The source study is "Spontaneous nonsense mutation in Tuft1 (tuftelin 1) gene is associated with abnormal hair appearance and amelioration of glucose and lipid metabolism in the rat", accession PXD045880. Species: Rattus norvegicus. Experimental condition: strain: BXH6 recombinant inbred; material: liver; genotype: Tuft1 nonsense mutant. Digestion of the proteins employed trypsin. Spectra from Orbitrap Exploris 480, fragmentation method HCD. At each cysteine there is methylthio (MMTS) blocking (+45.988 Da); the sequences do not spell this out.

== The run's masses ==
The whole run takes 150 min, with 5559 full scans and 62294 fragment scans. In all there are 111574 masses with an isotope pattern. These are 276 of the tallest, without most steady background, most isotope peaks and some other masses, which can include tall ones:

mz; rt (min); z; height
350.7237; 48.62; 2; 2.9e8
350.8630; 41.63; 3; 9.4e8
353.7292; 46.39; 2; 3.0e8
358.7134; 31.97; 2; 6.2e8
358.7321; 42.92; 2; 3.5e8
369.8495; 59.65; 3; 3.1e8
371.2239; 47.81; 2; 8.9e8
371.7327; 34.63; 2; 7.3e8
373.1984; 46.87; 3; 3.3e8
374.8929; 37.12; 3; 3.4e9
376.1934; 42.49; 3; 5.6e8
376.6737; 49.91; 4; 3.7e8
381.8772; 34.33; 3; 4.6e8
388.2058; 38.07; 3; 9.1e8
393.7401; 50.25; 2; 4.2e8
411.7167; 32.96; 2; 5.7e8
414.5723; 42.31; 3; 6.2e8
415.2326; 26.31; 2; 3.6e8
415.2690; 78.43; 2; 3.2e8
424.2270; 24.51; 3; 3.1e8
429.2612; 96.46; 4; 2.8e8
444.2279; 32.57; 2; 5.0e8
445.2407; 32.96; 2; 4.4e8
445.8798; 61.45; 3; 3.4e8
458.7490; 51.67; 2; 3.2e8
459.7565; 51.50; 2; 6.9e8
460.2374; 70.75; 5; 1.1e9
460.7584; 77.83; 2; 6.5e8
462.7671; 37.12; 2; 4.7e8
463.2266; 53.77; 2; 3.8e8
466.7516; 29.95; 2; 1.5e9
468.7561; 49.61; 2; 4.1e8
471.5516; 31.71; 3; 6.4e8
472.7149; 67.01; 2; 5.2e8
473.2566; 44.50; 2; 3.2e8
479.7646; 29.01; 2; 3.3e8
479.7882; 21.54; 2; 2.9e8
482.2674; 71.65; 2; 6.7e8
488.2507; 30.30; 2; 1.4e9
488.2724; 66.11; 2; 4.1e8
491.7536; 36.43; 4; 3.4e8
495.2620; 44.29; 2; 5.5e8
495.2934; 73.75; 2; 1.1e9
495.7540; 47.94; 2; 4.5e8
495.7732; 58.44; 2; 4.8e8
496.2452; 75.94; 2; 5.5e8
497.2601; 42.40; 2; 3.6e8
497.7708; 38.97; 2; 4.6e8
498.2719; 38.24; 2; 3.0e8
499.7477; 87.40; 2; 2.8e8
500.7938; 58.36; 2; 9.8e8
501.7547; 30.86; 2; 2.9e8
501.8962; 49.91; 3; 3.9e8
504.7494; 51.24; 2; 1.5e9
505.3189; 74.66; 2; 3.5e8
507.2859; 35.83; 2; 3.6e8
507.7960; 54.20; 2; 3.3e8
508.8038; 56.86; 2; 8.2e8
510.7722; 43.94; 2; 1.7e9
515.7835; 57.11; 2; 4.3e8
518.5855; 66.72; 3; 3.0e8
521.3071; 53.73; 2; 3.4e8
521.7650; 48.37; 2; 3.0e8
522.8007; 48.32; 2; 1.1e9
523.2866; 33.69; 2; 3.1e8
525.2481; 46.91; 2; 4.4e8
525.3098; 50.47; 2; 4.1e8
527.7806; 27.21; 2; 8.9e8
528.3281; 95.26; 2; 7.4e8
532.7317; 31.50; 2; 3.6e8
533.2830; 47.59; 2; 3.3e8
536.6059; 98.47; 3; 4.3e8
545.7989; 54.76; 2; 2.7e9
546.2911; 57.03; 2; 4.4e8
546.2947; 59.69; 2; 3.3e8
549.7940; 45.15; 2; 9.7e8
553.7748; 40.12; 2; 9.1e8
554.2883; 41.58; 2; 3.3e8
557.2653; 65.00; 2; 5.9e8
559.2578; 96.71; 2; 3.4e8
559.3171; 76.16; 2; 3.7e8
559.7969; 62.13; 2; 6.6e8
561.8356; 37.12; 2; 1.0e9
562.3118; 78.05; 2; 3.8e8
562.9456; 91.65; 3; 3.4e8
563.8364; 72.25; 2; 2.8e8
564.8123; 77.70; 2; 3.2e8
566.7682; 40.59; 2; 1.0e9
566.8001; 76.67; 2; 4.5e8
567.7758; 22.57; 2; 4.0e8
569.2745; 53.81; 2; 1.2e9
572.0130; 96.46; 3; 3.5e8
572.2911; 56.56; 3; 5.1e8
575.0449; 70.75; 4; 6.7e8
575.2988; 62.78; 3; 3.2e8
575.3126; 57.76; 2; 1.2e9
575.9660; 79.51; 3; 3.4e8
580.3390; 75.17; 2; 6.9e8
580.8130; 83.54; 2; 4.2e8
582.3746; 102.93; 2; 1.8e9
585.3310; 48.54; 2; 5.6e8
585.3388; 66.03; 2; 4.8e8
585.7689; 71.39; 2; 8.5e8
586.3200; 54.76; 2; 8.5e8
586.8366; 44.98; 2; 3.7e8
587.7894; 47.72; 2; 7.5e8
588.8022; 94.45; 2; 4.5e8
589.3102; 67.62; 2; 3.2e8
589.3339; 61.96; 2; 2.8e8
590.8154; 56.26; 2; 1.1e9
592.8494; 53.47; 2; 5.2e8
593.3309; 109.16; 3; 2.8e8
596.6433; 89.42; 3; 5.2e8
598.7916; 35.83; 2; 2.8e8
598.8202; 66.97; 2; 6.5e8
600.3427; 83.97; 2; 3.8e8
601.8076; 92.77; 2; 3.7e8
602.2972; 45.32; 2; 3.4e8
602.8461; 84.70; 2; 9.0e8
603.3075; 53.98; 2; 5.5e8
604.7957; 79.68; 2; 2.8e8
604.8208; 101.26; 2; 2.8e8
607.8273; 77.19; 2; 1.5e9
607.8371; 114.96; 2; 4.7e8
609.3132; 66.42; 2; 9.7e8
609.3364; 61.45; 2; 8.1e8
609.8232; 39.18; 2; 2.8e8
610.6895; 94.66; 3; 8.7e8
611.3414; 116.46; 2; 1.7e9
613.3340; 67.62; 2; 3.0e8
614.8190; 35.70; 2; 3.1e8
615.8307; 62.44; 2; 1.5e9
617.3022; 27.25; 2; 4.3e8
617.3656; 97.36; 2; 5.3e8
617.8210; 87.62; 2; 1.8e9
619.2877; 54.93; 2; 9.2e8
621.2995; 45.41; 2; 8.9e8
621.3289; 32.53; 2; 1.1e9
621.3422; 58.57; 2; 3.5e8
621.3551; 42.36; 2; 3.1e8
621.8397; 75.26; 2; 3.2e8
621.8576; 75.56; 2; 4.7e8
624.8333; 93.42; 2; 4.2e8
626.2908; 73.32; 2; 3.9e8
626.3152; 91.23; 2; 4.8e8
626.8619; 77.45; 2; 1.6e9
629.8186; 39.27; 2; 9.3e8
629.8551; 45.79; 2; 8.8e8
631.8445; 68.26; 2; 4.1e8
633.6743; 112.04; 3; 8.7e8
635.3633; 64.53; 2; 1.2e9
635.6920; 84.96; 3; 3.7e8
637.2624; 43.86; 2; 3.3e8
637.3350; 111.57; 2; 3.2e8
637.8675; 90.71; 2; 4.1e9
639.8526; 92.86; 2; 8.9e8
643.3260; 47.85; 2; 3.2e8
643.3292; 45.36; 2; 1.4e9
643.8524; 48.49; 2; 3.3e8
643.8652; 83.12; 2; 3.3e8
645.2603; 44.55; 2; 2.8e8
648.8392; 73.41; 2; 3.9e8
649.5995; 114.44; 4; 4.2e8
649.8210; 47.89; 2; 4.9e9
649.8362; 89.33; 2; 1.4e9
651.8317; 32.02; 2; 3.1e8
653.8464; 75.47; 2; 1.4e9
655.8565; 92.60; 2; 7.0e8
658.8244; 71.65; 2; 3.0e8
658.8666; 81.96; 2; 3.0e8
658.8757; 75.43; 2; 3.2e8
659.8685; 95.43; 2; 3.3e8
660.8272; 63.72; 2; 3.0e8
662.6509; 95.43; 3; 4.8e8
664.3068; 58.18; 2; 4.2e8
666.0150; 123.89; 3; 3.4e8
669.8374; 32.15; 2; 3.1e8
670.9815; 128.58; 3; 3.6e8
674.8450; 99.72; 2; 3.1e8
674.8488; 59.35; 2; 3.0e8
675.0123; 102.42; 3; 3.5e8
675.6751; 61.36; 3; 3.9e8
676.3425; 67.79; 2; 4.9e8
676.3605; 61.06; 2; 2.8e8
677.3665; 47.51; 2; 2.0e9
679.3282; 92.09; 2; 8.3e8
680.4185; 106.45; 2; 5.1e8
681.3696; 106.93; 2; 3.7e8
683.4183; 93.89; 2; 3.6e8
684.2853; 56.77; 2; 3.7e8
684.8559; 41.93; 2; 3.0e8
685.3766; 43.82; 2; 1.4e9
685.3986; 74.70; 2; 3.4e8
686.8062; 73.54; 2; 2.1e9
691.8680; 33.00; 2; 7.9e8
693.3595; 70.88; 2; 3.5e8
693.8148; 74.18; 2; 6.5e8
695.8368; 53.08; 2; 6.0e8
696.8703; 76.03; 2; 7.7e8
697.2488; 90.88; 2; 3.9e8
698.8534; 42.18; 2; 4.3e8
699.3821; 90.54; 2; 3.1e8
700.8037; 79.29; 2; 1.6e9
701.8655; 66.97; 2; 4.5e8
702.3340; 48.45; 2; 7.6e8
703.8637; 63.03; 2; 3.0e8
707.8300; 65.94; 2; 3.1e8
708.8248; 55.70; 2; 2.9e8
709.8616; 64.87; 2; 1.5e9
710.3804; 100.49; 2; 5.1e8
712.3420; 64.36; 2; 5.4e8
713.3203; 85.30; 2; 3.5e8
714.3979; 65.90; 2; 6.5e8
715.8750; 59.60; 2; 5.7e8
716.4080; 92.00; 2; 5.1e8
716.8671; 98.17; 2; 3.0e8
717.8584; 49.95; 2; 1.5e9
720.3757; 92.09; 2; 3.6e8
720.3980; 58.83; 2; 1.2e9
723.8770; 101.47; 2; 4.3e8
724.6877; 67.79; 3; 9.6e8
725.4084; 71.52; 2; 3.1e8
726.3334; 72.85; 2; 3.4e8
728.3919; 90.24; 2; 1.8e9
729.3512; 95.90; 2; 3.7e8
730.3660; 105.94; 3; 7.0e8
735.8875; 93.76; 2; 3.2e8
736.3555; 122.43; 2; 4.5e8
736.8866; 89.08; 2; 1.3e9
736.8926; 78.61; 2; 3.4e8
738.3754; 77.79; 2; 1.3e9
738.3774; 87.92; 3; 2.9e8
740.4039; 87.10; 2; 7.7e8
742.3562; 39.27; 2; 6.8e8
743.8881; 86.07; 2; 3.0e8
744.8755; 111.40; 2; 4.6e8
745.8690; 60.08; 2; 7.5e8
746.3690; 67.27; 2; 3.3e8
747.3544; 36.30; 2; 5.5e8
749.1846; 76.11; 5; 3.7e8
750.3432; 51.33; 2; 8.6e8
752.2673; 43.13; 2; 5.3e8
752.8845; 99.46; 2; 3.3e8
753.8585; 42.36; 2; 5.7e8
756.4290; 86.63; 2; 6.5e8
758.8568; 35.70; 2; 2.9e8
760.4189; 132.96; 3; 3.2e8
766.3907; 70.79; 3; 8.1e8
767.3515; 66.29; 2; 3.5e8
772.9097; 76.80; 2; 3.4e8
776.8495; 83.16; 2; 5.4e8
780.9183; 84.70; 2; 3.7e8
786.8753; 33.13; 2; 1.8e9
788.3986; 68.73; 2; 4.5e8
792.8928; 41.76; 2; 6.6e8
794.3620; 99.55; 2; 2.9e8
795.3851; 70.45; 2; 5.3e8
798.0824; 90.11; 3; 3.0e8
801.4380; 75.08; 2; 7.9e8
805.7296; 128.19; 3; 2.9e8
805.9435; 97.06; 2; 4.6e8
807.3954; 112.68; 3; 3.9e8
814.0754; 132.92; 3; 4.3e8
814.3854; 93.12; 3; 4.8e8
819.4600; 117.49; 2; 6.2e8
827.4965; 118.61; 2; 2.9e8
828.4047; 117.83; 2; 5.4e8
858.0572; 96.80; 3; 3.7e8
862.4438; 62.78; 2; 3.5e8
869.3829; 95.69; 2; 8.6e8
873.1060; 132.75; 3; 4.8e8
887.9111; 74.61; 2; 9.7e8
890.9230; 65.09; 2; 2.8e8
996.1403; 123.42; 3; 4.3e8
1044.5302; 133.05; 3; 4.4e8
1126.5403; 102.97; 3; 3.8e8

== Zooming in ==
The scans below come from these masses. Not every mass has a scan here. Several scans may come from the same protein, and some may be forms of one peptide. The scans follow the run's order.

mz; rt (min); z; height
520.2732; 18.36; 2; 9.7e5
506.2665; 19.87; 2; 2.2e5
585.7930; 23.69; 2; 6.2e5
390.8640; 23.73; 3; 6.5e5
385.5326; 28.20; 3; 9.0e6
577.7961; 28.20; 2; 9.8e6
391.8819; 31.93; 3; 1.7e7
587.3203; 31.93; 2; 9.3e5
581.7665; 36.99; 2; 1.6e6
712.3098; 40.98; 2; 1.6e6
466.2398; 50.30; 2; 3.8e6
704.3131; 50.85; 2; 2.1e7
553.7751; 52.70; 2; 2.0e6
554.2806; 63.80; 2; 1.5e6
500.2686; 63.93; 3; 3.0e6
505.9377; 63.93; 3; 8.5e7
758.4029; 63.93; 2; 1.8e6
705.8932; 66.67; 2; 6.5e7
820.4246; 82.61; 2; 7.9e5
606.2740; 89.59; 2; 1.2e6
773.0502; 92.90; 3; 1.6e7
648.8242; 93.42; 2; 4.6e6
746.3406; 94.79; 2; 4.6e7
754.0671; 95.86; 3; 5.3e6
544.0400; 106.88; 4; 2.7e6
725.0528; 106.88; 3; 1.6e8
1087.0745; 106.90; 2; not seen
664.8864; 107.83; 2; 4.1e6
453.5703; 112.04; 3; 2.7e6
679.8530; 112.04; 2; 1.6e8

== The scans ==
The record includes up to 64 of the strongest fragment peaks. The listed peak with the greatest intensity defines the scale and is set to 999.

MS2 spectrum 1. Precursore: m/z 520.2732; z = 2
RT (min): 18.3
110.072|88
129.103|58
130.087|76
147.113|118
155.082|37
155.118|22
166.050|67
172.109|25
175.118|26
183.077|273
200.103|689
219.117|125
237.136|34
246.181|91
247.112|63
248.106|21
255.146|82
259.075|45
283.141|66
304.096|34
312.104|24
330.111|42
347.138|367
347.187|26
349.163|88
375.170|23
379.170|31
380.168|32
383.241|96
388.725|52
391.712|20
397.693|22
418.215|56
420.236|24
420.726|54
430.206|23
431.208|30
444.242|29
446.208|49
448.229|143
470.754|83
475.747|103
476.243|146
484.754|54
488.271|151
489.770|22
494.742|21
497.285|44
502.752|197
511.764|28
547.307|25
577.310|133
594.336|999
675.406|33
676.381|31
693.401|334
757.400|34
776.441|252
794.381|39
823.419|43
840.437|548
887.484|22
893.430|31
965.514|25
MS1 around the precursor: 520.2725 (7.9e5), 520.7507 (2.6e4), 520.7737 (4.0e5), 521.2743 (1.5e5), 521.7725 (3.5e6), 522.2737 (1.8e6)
Labelled peaks:
ion	m/z
y1 +K	147.113
y2 +V	246.181
y3 +H	383.241
y4 +N	497.285
y5 +P	594.336
y6 +V	693.401
y7 +M[Oxidation]	840.437
y7 2+	420.726
y8 2+ +Q	484.754
b2 +AQ	200.103
b3 +M[Oxidation]	347.138
b4 +V	446.208
b8	893.430
y1-H2O	129.103
y1-NH3	130.087
y5-NH3	577.310
y6-NH3	676.381
y7-CH4SO	776.441
y7-NH3	823.419
y7-CH4SO 2+	388.725
y8-NH3 2+	476.243
b2-NH3	183.077
b3-CH4SO	283.141
b3-NH3	330.111
a2	172.109
a4	418.215
precursor-CH4SO 2+	488.271
precursor-NH3 2+	511.764
int M[Oxidation]V-CO	219.117
int HV	237.136
int M[Oxidation]V	247.112
int PNH	349.163
int QM[Oxidation]V	375.170
int VPNH	448.229
imm H	110.072
Peptide call: AQM[Oxidation]VPNHVK, probability 99%

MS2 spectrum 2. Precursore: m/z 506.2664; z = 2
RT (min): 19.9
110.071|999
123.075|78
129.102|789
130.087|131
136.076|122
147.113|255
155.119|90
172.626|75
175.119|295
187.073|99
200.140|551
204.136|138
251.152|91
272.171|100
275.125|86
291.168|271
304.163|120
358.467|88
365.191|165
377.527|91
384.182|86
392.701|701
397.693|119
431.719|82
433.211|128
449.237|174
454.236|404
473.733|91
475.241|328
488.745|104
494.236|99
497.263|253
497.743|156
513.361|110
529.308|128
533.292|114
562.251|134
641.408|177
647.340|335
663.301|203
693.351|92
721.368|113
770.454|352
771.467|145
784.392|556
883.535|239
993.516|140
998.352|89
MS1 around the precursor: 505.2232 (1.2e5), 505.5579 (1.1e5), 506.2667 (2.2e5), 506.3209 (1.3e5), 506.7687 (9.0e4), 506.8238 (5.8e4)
Labelled peaks:
ion	m/z
y1 +K	147.113
y2 +G	204.136
y3 +S	291.168
y5 +EI	533.292
y6 +N	647.340
y7 +H	784.392
y7 2+	392.701
y8 2+ +L	449.237
b3 +NLH	365.191
b6 +NEI	721.368
b8 2+ +SG	433.211
y1-H2O	129.102
y1-NH3	130.087
y7-NH3 2+	384.182
a2	200.140
precursor-H2O 2+	497.263
precursor-NH3 2+	497.743
int LH	251.152
int LHNE	494.236
imm H	110.071
Peptide call: NLHNEISGK, probability 99%

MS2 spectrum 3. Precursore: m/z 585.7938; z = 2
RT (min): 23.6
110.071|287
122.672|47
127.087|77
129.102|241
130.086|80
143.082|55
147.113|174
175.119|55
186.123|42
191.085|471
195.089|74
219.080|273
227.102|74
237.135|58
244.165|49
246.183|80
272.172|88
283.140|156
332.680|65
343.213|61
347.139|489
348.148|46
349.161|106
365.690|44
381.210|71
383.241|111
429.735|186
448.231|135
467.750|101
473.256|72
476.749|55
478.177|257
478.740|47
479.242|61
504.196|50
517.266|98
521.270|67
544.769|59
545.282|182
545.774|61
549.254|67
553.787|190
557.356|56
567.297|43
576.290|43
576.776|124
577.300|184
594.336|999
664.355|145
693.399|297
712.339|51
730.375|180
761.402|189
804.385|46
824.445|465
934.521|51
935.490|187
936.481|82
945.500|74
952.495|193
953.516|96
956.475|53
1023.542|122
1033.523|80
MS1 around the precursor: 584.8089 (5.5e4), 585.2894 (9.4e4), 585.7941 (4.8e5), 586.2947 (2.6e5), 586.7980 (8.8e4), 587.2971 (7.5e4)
Relative to scan 1, this peptide measures about 131.04 Da heavier. Recurring here: scan 1's y1, y2, y3, y5 and y6. Shifted by that mass: scan 1's b3 to 478.177 (b4 here).
Labelled peaks:
ion	m/z
y1 +K	147.113
y2 +V	246.183
y3 +H	383.241
y5 +PN	594.336
y6 +V	693.399
y7 +M	824.445
y8 +Q	952.495
y9 +A	1023.542
b2 +M[Oxidation]A	219.080
b3 +Q	347.139
b4 +M	478.177
y1-H2O	129.102
y1-NH3	130.086
b3-CH4SO	283.140
a2	191.085
int HV	237.135
int PNH	349.161
int VPNH	448.231
imm H	110.071
Peptide call: M[Oxidation]AQMVPNHVK, probability 99%

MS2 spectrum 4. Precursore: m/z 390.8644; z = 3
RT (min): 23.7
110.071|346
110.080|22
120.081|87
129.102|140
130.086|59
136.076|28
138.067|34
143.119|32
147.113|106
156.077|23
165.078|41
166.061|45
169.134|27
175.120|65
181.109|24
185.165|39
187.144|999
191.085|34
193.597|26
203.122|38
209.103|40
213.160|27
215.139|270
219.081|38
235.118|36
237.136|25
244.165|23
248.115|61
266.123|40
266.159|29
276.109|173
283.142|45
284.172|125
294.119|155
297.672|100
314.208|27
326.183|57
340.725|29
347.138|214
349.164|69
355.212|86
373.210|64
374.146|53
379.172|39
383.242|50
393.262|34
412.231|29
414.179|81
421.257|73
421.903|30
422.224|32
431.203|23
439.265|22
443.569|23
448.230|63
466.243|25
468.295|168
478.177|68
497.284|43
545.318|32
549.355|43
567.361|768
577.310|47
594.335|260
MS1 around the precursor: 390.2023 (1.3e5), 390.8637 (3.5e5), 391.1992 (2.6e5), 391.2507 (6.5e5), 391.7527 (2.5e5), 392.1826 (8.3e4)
The same neutral mass as scan 3, at another charge and at about the same time. The peaks in common include that scan's b2, b3, b4, y1, y3 and y5.
Labelled peaks:
ion	m/z
y1 +K	147.113
y3 +HV	383.242
y4 +N	497.284
y5 +P	594.335
y5 2+	297.672
b2 +M[Oxidation]A	219.081
b3 +Q	347.138
b4 +M	478.177
y1-H2O	129.102
y1-NH3	130.086
y5-NH3	577.310
b3-CH4SO	283.142
b4-CH4SO	414.179
a2	191.085
int PNH	349.164
int VPNH	448.230
imm H	110.071
Peptide call: M[Oxidation]AQMVPNHVK, probability 95%

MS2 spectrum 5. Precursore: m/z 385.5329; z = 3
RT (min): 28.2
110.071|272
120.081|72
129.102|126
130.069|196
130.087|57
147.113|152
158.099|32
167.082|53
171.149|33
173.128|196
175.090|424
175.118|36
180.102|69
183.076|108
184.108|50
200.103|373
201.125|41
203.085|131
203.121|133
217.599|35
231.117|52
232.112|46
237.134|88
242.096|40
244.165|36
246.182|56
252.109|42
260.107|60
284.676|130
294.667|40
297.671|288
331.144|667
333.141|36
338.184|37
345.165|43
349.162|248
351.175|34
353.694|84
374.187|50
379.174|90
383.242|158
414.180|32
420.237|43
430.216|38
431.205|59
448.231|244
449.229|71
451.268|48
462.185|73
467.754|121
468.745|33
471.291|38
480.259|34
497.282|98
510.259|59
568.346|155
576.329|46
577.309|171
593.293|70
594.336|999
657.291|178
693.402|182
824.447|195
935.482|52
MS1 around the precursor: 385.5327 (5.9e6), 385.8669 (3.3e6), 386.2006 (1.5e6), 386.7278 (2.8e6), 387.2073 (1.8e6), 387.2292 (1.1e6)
Against scan 4, this peptide measures about 15.99 Da lighter. The peaks in common include that scan's y1, y3, y4, y5 and y5 2+. Moved by the same mass: that scan's b2 to 203.085, b3 to 331.144, b4 to 462.185.
Labelled peaks:
ion	m/z
y1 +K	147.113
y2 +V	246.182
y3 +H	383.242
y4 +N	497.282
y5 +P	594.336
y5 2+	297.671
y6 +V	693.402
y7 +M	824.447
b2 +MA	203.085
b3 +Q	331.144
b4 +M	462.185
y1-H2O	129.102
y1-NH3	130.087
y4-NH3	480.259
y5-NH3	577.309
y8-NH3	935.482
a2	175.090
int AQ	200.103
int MV-CO	203.121
int MV	231.117
int QM-CO	232.112
int HV	237.134
int NH	252.109
int QM	260.107
int PNH	349.162
int NHV	351.175
int VPNH	448.231
imm H	110.071
Peptide call: MAQMVPNHVK, probability 99%

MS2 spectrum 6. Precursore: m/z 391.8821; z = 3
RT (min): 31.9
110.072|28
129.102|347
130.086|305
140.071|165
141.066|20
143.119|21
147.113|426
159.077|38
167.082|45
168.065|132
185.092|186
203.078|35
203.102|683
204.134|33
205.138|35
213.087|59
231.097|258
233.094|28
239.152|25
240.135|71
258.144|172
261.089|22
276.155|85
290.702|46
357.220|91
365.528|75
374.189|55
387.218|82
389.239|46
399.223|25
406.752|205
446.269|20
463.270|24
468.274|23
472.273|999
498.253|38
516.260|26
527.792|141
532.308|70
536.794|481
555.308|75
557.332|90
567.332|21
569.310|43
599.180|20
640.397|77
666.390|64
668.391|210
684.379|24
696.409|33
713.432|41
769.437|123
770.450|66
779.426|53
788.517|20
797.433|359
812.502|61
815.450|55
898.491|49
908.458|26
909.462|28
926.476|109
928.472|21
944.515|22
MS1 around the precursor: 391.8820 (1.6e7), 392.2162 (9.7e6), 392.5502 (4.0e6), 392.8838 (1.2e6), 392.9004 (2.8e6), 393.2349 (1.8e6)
Labelled peaks:
ion	m/z
y1 +K	147.113
y2 +E	276.155
y3 +L	389.239
y5 +PA	557.332
y6 +R	713.432
y6 2+	357.220
y7 +V	812.502
y7 2+	406.752
y8 2+ +M	472.273
y9 2+ +E	536.794
b2 +TE	231.097
b8	898.491
y1-H2O	129.102
y1-NH3	130.086
y2-H2O	258.144
y6-NH3	696.409
y8-H2O 2+	463.270
y9-H2O 2+	527.792
b2-H2O	213.087
a2	203.102
int EM-CO	233.094
int EM	261.089
int MVR	387.218
int EMVR	516.260
Peptide call: TEMVRPALEK, probability 99%

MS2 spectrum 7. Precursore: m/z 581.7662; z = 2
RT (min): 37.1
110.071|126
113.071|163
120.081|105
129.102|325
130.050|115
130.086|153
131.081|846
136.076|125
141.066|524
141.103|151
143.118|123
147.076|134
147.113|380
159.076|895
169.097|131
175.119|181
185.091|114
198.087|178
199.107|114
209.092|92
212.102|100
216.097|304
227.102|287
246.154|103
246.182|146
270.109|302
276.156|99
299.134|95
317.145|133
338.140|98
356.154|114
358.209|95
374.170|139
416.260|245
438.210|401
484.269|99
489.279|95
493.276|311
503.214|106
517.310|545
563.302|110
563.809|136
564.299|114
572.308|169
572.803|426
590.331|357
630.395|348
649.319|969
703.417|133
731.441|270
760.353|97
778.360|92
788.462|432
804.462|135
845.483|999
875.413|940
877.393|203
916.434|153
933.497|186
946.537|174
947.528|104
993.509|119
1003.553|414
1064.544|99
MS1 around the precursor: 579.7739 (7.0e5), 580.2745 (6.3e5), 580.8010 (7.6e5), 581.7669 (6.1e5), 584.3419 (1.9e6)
Labelled peaks:
ion	m/z
y1 +K	147.113
y2 +E	276.156
y5 +PFE	649.319
y6 +E	778.360
y7 +P	875.413
y7 2+	438.210
b2 +GT	159.076
y1-H2O	129.102
y1-NH3	130.086
y6-H2O	760.353
b2-H2O	141.066
b3-H2O	270.109
a2	131.081
int EPF	374.170
int EPFE	503.214
imm F	120.081
Peptide call: GTEPEPFEEK, probability 99%

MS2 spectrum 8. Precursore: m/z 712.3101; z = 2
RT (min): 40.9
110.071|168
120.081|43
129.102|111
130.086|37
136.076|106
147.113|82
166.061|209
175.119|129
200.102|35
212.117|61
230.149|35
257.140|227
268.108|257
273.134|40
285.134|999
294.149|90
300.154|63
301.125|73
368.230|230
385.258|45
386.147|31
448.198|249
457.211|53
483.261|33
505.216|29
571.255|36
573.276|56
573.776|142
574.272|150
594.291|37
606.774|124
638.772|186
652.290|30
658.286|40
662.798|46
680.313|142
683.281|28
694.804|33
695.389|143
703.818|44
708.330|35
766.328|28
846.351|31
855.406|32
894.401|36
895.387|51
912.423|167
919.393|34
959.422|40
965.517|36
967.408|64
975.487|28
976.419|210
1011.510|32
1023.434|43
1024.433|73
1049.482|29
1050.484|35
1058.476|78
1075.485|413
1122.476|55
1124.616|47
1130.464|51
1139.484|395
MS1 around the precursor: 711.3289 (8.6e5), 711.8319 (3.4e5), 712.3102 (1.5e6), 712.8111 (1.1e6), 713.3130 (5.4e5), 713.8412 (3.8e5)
Labelled peaks:
ion	m/z
y1 +K	147.113
y2 +M[Oxidation]	294.149
y3 +Y	457.211
y4 +N	571.255
y5 +S	658.286
y7 +FN	919.393
y8 +G	976.419
y9 +Y	1139.484
y10 2+ +H	638.772
b2 +FH	285.134
b3 +Y	448.198
b4 +G	505.216
b5 +F	652.290
b6 +N	766.328
b8 +SN	967.408
b9 +Y	1130.464
y1-H2O	129.102
y1-NH3	130.086
y2-CH4SO	230.149
y5-CH4SO	594.291
y6-CH4SO	708.330
y8-CH4SO	912.423
y9-CH4SO	1075.485
y10-CH4SO 2+	606.774
a2	257.140
precursor-CH4SO 2+	680.313
imm H	110.071
imm F	120.081
imm Y	136.076
Peptide call: FHYGFNSNYM[Oxidation]K, probability 99%

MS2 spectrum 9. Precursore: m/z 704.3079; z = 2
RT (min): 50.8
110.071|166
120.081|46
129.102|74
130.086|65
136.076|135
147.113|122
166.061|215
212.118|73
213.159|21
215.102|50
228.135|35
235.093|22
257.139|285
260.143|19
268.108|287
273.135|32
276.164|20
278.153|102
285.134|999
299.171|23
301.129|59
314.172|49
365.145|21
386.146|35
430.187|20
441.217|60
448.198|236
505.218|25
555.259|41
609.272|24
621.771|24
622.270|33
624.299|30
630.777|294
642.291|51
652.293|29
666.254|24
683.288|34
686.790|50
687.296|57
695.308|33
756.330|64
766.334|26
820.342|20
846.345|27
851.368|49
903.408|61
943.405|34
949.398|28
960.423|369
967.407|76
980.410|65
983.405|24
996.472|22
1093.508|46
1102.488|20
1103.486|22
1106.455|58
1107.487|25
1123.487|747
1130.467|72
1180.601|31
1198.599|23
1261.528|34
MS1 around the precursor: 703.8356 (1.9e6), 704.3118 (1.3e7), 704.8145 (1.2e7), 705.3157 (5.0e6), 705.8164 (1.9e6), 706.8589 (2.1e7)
Compared with scan 8, the neutral mass is about 16.00 Da lighter. The peaks in common include that scan's b2, b3, b4, b5, b6, b8, b9 and y1. Moved by the same mass: scan 8's y3 to 441.217, y4 to 555.259, y5 to 642.291, y7 to 903.408, y8 to 960.423.
Labelled peaks:
ion	m/z
y1 +K	147.113
y2 +M	278.153
y3 +Y	441.217
y4 +N	555.259
y5 +S	642.291
y6 +N	756.330
y7 +F	903.408
y8 +G	960.423
y9 +Y	1123.487
y10 2+ +H	630.777
b2 +FH	285.134
b3 +Y	448.198
b4 +G	505.218
b5 +F	652.293
b6 +N	766.334
b8 +SN	967.407
b9 +Y	1130.467
y1-H2O	129.102
y1-NH3	130.086
y2-H2O	260.143
y8-NH3	943.405
y9-NH3	1106.455
y10-H2O 2+	621.771
y10-NH3 2+	622.270
b3-H2O	430.187
b8-H2O	949.398
a2	257.139
precursor-H2O 2+	695.308
int HY-CO	273.135
int HY	301.129
int SNY	365.145
imm H	110.071
imm F	120.081
imm Y	136.076
Peptide call: FHYGFNSNYMK, probability 90%

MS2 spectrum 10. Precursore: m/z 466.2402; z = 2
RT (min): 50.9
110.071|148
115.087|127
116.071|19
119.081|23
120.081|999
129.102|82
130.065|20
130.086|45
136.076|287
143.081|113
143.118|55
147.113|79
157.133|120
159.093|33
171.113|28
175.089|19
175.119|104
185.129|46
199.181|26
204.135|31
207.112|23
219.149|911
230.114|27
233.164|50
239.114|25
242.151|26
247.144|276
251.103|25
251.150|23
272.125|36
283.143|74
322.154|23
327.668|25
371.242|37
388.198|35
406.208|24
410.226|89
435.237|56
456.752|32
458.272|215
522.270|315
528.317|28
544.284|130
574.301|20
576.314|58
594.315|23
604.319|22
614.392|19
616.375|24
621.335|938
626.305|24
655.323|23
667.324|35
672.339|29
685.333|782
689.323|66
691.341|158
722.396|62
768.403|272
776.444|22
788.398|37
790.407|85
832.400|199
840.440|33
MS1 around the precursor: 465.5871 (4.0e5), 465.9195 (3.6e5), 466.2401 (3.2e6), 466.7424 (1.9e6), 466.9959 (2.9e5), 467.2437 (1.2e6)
Labelled peaks:
ion	m/z
y1 +R	175.119
y2 +M[Oxidation]	322.154
y3 +I	435.237
y4 +S	522.270
y5 +Y	685.333
y6 +F	832.400
b2 +VF	247.144
y3-CH4SO	371.242
y4-CH4SO	458.272
y5-CH4SO	621.335
y5-H2O	667.324
y6-CH4SO	768.403
a2	219.149
int YS	251.103
imm F	120.081
imm Y	136.076
Peptide call: VFYSIM[Oxidation]R, probability 99%

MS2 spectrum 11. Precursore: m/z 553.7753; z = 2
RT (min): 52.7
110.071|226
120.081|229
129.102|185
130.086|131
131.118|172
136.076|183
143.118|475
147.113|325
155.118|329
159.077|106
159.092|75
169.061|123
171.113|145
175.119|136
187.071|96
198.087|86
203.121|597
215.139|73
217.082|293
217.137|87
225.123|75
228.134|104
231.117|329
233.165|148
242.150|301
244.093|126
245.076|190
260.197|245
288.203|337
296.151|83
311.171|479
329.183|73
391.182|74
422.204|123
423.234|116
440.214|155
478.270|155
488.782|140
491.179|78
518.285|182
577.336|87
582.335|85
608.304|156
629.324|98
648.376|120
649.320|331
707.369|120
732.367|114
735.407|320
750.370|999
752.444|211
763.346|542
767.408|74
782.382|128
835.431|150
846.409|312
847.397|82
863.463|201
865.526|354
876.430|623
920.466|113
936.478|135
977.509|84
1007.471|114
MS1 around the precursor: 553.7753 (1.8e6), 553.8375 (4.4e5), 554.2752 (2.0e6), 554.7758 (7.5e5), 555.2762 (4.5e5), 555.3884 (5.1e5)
Labelled peaks:
ion	m/z
y1 +K	147.113
y2 +L	260.197
y4 +EE	518.285
y5 +M	649.320
y6 +T	750.370
y7 +I	863.463
y8 +G	920.466
b2 +EG	187.071
b3 +G	244.093
y1-H2O	129.102
y1-NH3	130.086
y6-H2O	732.367
b2-H2O	169.061
b5-H2O	440.214
a2	159.077
int GGI	228.134
int GGIT	329.183
int TMEE	491.179
Peptide call: EGGITMEELK, probability 99%

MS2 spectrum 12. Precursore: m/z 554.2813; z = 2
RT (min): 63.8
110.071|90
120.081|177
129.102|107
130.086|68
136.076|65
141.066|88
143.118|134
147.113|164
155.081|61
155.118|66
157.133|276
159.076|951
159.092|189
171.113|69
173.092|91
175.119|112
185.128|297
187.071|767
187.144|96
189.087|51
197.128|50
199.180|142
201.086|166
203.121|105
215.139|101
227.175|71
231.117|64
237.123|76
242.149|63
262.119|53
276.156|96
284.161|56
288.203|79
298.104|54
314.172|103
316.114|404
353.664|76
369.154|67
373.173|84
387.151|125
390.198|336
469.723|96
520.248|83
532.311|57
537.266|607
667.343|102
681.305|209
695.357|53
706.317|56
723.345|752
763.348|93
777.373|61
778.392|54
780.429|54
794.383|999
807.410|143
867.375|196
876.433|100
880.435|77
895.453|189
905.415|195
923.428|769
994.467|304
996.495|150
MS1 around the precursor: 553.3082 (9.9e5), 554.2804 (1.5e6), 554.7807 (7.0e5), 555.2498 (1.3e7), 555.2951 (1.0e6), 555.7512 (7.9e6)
Labelled peaks:
ion	m/z
y1 +K	147.113
y5	532.311
y6 +C	681.305
y7 +L	794.383
y8 +E	923.428
y9 +A	994.467
b2 +IA	185.128
b3 +E	314.172
y1-H2O	129.102
y1-NH3	130.086
y7-NH3	777.373
y8-H2O	905.415
a2	157.133
Peptide call: IAELCANSIK, probability 99%

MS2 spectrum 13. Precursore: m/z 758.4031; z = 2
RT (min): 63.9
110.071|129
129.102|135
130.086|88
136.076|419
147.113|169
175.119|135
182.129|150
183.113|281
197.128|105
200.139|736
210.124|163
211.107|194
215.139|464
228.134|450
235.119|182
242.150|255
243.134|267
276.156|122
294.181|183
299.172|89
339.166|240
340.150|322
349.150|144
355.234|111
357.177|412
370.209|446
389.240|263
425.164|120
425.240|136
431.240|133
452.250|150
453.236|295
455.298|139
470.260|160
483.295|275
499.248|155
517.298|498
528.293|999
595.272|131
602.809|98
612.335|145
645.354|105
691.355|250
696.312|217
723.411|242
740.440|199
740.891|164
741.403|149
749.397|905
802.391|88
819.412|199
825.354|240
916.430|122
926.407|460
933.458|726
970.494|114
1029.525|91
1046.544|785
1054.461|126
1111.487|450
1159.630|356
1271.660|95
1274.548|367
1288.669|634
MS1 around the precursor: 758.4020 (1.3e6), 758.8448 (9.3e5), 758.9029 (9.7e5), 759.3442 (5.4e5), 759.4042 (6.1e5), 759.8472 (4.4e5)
Labelled peaks:
ion	m/z
y1 +K	147.113
y2 +F	294.181
y3 +H	431.240
y4 +P	528.293
y5 +Y	691.355
y6 +Q	819.412
y7 +N	933.458
y8 +L	1046.544
y9 +I	1159.630
y10 +E	1288.669
b2 +QV	228.134
b3 +E	357.177
b4 +I	470.260
y1-H2O	129.102
y1-NH3	130.086
y6-NH3	802.391
y7-NH3	916.430
b2-H2O	210.124
b2-NH3	211.107
b3-H2O	339.166
b3-NH3	340.150
b4-H2O	452.250
b4-NH3	453.236
b8-H2O	970.494
b10-H2O 2+	602.809
a2	200.139
precursor-H2O 2+	749.397
int EI-CO	215.139
int PH	235.119
int EI	243.134
imm H	110.071
imm Y	136.076
Peptide call: QVEILNQYPHFK, probability 99%

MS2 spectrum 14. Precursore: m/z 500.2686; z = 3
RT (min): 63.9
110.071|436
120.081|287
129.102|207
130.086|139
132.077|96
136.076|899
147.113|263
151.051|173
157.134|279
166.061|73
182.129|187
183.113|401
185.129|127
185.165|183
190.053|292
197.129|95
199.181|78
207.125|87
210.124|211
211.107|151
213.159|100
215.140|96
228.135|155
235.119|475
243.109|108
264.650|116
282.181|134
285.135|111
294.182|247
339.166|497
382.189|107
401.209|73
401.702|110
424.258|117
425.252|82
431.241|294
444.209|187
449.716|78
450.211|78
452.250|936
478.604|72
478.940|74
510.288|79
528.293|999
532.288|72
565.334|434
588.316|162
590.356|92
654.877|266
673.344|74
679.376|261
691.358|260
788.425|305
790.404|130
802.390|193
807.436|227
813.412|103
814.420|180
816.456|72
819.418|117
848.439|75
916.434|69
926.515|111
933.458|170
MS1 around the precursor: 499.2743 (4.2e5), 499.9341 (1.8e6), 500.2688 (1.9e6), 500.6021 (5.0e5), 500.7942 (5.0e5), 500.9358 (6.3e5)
Relative to scan 13, this peptide measures about 17.01 Da lighter. The peaks in common include that scan's y1, y2, y3, y4, y5, y6 and y7.
Labelled peaks:
ion	m/z
y1 +K	147.113
y2 +F	294.182
y3 +H	431.241
y4 +P	528.293
y4 2+	264.650
y5 +Y	691.358
y6 +Q	819.418
y7 +N	933.458
b2 +[Gln->pyro-Glu]-QV	211.107
y1-H2O	129.102
y1-NH3	130.086
y6-NH3	802.390
y6-NH3 2+	401.702
y7-NH3	916.434
b7-H2O	790.404
a2	183.113
int PHF	382.189
imm H	110.071
imm F	120.081
imm Y	136.076
Peptide call: [Gln->pyro-Glu]-QVEILNQYPHFK, probability 90%

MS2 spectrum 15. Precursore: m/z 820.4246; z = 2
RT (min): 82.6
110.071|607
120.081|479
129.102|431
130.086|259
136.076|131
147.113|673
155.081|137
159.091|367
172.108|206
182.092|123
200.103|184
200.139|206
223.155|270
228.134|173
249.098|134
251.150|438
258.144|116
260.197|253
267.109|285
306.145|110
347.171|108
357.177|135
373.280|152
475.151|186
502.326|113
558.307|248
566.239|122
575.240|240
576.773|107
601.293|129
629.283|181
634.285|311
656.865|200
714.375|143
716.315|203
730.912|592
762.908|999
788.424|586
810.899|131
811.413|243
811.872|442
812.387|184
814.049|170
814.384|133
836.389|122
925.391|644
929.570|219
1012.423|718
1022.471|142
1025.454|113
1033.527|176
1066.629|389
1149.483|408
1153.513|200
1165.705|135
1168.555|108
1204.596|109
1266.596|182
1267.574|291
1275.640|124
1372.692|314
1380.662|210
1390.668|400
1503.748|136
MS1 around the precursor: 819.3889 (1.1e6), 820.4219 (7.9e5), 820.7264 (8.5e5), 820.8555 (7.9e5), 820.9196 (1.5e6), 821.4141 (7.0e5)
Labelled peaks:
ion	m/z
y1 +K	147.113
y2 +I	260.197
y3 +L	373.280
y4 +E	502.326
y8	929.570
y9 +H	1066.629
y10 +V	1165.705
y11 2+ +M[Oxidation]	656.865
y12 2+ +D	714.375
y13 2+ +P	762.908
b4	475.151
b9	1025.454
b11 +LE	1267.574
b11 2+	634.285
b12 +L	1380.662
y1-H2O	129.102
y1-NH3	130.086
y13-CH4SO 2+	730.912
precursor-CH4SO 2+	788.424
precursor-H2O 2+	811.413
imm H	110.071
Peptide call: DPDM[Oxidation]VHNTVLELIK, probability 99%

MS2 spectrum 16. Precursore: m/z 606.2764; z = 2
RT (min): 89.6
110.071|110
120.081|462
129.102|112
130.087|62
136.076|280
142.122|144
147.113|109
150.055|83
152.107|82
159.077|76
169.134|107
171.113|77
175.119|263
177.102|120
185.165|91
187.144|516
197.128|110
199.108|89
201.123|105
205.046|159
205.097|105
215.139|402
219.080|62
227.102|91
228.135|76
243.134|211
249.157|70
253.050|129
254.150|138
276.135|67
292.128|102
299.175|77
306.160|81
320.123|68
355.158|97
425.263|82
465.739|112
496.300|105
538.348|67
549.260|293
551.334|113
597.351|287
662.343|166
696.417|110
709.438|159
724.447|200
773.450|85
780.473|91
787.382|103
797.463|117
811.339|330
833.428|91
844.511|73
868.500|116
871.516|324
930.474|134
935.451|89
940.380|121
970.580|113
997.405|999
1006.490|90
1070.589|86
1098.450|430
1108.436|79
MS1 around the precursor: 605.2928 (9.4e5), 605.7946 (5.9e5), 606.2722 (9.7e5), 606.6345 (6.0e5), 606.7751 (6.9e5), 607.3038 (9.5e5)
Labelled peaks:
ion	m/z
y1 +R	175.119
y2 +M	306.160
y4 +GW	549.260
y5 +L	662.343
y6 +C	811.339
y7 +E	940.380
y8 +G	997.405
y9 +T	1098.450
b2 +LT	215.139
b2-H2O	197.128
b3-H2O	254.150
a2	187.144
Peptide call: LTGECLGWMR, probability 99%

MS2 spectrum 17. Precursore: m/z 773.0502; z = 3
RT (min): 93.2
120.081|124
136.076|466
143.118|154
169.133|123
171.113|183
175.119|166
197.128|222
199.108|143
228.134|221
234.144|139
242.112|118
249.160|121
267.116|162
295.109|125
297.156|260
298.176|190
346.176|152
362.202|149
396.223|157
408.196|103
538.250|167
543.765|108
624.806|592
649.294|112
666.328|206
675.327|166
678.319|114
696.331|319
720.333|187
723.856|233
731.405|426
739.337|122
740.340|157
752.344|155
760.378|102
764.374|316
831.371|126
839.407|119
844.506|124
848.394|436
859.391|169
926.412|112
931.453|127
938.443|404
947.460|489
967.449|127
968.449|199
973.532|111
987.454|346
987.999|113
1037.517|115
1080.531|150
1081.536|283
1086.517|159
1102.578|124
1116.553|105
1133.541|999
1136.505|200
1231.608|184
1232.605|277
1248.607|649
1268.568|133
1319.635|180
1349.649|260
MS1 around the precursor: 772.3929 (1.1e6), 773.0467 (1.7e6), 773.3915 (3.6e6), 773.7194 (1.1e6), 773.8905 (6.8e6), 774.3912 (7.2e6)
Labelled peaks:
ion	m/z
y2 +SK	234.144
y3 +Q	362.202
y7	731.405
y9 +EI	973.532
y10 +E	1102.578
y11 +E	1231.608
b7	696.331
b8 +Y	859.391
b9 +Q	987.454
b10 +V	1086.517
b10 2+	543.765
y20-H2O 2+	1081.536
b7-H2O	678.319
imm Y	136.076
y11 isotope	1232.605
Peptide call: HIDTASAYQVEEEIGQAIQSK, probability 99%
Probably mixed in: VPTPNVSVVDLTCR, charge 2, m/z 773.39; its peaks: y1 175.119, b2 197.128, b3 298.176, y4 538.250, y6 752.344, y8 938.443, y9 1037.517, y11 1248.607, y12 1349.649

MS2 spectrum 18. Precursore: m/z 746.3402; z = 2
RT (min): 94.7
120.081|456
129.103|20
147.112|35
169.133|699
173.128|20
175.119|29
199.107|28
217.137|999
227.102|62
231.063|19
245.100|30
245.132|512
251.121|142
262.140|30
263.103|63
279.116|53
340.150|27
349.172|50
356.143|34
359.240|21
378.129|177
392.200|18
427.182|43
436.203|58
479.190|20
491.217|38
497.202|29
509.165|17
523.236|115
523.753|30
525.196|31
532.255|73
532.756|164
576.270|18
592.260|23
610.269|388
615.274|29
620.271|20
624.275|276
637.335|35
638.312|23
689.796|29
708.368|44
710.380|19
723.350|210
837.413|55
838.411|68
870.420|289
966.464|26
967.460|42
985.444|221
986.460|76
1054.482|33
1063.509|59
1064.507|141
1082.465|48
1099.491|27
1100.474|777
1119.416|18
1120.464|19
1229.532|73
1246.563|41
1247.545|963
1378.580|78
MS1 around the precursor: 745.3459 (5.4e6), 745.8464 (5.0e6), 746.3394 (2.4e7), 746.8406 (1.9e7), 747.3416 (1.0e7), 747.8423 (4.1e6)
Labelled peaks:
ion	m/z
y1 +K	147.112
y9	1100.474
y10 +F	1247.545
y10 2+	624.275
y11 +M	1378.580
y11 2+	689.796
b2 +IM	245.132
b3 +F	392.200
y1-H2O	129.103
y9-H2O	1082.465
y10-H2O	1229.532
y10-H2O 2+	615.274
a2	217.137
int MF-CO	251.121
int MF	279.116
imm F	120.081
Peptide call: IMFECNDGYILK, probability 90%
Probably mixed in: LMFNDFLSSSSDK, charge 2, m/z 745.85; its peaks: y2 262.140, y3 349.172, y4 436.203, y5 523.236, y6 610.269, y7 723.350, y8 870.420, y9 985.444, y10 1099.491, y11 1246.563

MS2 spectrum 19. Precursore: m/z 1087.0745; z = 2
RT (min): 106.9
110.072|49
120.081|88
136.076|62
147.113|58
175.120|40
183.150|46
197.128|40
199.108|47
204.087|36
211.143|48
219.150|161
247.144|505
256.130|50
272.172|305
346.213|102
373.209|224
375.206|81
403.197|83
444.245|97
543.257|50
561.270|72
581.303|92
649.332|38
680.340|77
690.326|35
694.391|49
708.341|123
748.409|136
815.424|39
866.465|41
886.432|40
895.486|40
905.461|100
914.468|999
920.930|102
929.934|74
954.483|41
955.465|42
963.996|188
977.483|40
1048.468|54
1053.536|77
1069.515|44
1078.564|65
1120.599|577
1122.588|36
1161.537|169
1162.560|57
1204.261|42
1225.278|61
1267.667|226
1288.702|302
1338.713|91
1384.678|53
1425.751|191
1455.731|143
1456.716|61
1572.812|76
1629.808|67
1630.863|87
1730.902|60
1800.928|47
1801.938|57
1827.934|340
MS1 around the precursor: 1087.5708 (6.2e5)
Labelled peaks:
ion	m/z
y1 +K	147.113
y3 +PE	373.209
y4 +A	444.245
y5 +H	581.303
y6 +L	694.391
y10	1120.599
y11 +F	1267.667
y12 +A	1338.713
y13 +S	1425.751
y14 +F	1572.812
y15 +G	1629.808
y15 2+	815.424
y16 +T	1730.902
y17 +P	1827.934
y17 2+	914.468
y18 2+ +V	963.996
b2 +VF	247.144
b3 +V	346.213
b7	748.409
b10 +SAF	1053.536
b17	1800.928
y17-H2O 2+	905.461
a2	219.150
precursor-NH3 2+	1078.564
int VP	197.128
int PT	199.108
int PTG	256.130
int PTGF	403.197
int PTGFSA	561.270
imm H	110.072
imm F	120.081
b17 isotope	1801.938
Peptide call: VFVPTGFSAFPSELLHAPEK, probability 99%

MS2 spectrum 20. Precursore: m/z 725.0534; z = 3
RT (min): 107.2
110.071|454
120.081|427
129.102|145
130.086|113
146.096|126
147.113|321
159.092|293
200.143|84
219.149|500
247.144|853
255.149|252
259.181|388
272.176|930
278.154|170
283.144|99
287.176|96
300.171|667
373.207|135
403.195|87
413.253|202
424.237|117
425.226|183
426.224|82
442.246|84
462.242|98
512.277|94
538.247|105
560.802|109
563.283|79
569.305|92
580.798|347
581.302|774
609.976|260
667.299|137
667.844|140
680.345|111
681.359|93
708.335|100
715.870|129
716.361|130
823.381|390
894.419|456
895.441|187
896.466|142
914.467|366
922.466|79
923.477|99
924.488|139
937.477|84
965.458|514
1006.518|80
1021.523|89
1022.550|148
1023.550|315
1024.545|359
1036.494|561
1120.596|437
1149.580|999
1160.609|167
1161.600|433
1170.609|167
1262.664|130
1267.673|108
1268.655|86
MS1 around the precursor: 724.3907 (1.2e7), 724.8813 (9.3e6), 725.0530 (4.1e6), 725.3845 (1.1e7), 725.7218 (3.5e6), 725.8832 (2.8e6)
Same neutral mass as scan 19, in a different charge state and at about the same time. Recurring here: that scan's b2, y1, y3, y5, y10, y11 and y17 2+.
Labelled peaks:
ion	m/z
y1 +K	147.113
y3 +PE	373.207
y5 +HA	581.302
y9	1023.550
y9 2+	512.277
y10 +P	1120.596
y10 2+	560.802
y11 +F	1267.673
y17 2+	914.467
y17 3+	609.976
b2 +VF	247.144
y1-H2O	129.102
y1-NH3	130.086
y9-NH3	1006.518
a2	219.149
int PTGF	403.195
imm H	110.071
imm F	120.081
y9 isotope	1024.545
Peptide call: VFVPTGFSAFPSELLHAPEK, probability 90%
Probably mixed in: WLLAAAGVEFDEK, charge 2, m/z 724.88; its peaks: b2 300.171, b3 413.253, y4 538.247, y7 823.381, y8 894.419, y9 965.458, y10 1036.494, y11 1149.580, y12 1262.664

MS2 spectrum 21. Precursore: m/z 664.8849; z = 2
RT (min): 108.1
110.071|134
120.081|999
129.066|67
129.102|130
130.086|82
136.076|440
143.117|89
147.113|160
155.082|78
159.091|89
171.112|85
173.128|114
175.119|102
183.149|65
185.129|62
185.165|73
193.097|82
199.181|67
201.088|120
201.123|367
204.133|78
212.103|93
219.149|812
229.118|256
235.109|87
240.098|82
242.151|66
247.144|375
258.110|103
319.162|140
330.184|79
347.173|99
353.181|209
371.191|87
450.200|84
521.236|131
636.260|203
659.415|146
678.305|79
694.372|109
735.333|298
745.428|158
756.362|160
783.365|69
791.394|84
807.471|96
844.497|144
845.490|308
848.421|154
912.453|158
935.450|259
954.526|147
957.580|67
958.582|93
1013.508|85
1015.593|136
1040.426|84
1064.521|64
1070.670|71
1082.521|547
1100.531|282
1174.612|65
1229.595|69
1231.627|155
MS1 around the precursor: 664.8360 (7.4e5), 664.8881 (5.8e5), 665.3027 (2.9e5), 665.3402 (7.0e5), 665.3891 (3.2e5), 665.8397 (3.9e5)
Labelled peaks:
ion	m/z
y1 +K	147.113
y6	659.415
y7 +W	845.490
y8 +L	958.582
y9 +G	1015.593
b2 +EA	201.088
b4 +LG	371.191
y1-H2O	129.102
y1-NH3	130.086
b4-H2O	353.181
imm W	159.091
Peptide call: EALGLWSALQLK, probability 90%

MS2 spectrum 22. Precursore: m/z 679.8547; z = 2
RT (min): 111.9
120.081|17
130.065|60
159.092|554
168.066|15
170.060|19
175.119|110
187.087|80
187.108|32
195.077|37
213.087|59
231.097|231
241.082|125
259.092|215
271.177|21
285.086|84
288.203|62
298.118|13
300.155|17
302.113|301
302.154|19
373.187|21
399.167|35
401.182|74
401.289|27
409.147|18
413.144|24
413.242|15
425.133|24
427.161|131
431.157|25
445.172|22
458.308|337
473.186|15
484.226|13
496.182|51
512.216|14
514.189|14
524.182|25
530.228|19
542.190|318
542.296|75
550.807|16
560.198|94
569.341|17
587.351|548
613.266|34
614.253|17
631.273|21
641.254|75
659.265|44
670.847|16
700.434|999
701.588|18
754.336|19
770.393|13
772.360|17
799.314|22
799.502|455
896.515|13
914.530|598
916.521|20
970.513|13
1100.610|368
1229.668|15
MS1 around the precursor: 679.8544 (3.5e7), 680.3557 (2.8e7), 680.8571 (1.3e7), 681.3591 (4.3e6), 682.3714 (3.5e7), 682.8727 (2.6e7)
Labelled peaks:
ion	m/z
y1 +R	175.119
y2 +I	288.203
y3 +L	401.289
y4 +G	458.308
y5 +E	587.351
y6 +I	700.434
y7 +V	799.502
y8 +D	914.530
y9 +W	1100.610
y9 2+	550.807
b2 +EE	259.092
b3 +W	445.172
b4 +D	560.198
b5 +V	659.265
y2-NH3	271.177
y5-H2O	569.341
y8-H2O	896.515
y9-NH3 2+	542.296
b2-H2O	241.082
b3-H2O	427.161
b4-H2O	542.190
b5-H2O	641.254
b6-H2O	754.336
a2	231.097
a5	631.273
precursor-H2O 2+	670.847
int IEG	300.155
int WD	302.113
int WDV	401.182
int EWD-H2O	413.144
int IEGL	413.242
int EWD	431.157
int EWDV	530.228
imm W	159.092
Peptide call: EEWDVIEGLIR, probability 99%

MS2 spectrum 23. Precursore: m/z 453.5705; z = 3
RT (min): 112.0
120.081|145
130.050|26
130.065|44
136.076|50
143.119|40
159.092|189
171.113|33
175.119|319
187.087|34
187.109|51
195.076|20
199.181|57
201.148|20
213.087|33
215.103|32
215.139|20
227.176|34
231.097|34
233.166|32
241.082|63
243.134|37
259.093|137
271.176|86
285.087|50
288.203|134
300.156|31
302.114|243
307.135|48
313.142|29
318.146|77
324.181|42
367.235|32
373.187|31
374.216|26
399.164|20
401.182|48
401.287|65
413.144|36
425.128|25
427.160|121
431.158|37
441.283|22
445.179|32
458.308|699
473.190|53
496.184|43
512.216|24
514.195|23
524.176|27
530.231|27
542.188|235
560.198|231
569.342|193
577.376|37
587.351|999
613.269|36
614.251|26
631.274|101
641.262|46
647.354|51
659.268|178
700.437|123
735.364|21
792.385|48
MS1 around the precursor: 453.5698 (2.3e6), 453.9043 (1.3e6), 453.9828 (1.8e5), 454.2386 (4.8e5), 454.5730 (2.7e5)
Same neutral mass as scan 22, at another charge and at about the same time. The peaks in common include scan 22's b4, b5, y1, y2, y3, y4, y5 and y6.
Labelled peaks:
ion	m/z
y1 +R	175.119
y2 +I	288.203
y3 +L	401.287
y3 2+	201.148
y4 +G	458.308
y5 +E	587.351
y6 +I	700.437
b2 +EE	259.093
b4 +WD	560.198
b5 +V	659.268
y2-NH3	271.176
y4-NH3	441.283
y5-H2O	569.342
b2-H2O	241.082
b3-H2O	427.160
b4-H2O	542.188
b5-H2O	641.262
a2	231.097
a5	631.274
int GL-CO	143.119
int GL	171.113
int DV-CO	187.109
int LI-CO	199.181
int DV	215.103
int IE-CO	215.139
int LI	227.176
int IE	243.134
int IEG	300.156
int WD	302.114
int WDV	401.182
int EWD-H2O	413.144
int EWD	431.158
imm W	159.092
Peptide call: EEWDVIEGLIR, probability 99%

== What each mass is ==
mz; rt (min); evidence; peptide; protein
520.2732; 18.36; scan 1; AQM[Oxidation]VPNHVK; Ephx1
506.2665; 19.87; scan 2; NLHNEISGK; Dsp
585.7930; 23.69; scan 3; M[Oxidation]AQMVPNHVK; Ephx1
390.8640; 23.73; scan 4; M[Oxidation]AQMVPNHVK; Ephx1
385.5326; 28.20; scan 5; MAQMVPNHVK; Ephx1
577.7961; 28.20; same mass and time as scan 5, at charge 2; MAQMVPNHVK; Ephx1
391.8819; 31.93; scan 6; TEMVRPALEK; Akr1c12
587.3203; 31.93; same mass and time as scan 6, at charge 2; TEMVRPALEK; Akr1c12
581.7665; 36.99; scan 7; GTEPEPFEEK; Mrpl2
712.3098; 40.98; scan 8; FHYGFNSNYM[Oxidation]K; Ephx1
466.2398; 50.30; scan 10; VFYSIM[Oxidation]R; Ephx1
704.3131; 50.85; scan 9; FHYGFNSNYMK; Ephx1
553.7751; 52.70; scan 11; EGGITMEELK; C4bpb
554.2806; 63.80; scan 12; IAELCANSIK; Dsp
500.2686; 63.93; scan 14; [Gln->pyro-Glu]-QVEILNQYPHFK; Ephx1
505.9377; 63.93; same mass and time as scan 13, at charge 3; QVEILNQYPHFK; Ephx1
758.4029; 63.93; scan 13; QVEILNQYPHFK; Ephx1
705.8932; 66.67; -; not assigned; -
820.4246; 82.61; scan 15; DPDM[Oxidation]VHNTVLELIK; Decr1
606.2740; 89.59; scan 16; LTGECLGWMR; Dsp
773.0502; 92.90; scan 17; HIDTASAYQVEEEIGQAIQSK; Akr1c12
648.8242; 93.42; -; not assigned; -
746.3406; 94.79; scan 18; IMFECNDGYILK; C4bpb
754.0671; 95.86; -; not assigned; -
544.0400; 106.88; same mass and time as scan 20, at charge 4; VFVPTGFSAFPSELLHAPEK; Ephx1
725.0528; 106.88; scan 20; VFVPTGFSAFPSELLHAPEK; Ephx1
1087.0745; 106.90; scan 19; VFVPTGFSAFPSELLHAPEK; Ephx1
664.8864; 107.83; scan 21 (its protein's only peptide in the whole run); EALGLWSALQLK; Fn3krp (rests on one peptide)
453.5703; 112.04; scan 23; EEWDVIEGLIR; Decr1
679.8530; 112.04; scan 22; EEWDVIEGLIR; Decr1

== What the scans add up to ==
- Scans 1, 3, 4, 5, 8, 9, 10, 13, 14, 19 and 20: 6 peptides of Epoxide hydrolase 1 (Ephx1, P07687). These scans cover residues 81-91, 106-117, 235-244, 289-295 and 392-411 of its 455 residues.
- Scans 2, 12 and 16: 3 peptides of Desmoplakin (Dsp, F1LMV6). These scans cover residues 194-203, 939-947 and 957-966 of its 2877 residues.
- Scans 6 and 17: 2 peptides of Aldo-keto reductase family 1, member C13 (Akr1c12, A0A8I6AWI6). These scans cover residues 48-68 and 92-101 of its 323 residues.
- Scans 11 and 18: 2 peptides of C4b-binding protein beta chain (C4bpb, Q63515). These scans cover residues 100-111 and 229-238 of its 258 residues.
- Scans 15, 22 and 23: 2 peptides of 2,4-dienoyl-CoA reductase [(3E)-enoyl-CoA-producing], mitochondrial (Decr1, Q64591). These scans cover residues 120-133 and 320-330 of its 335 residues.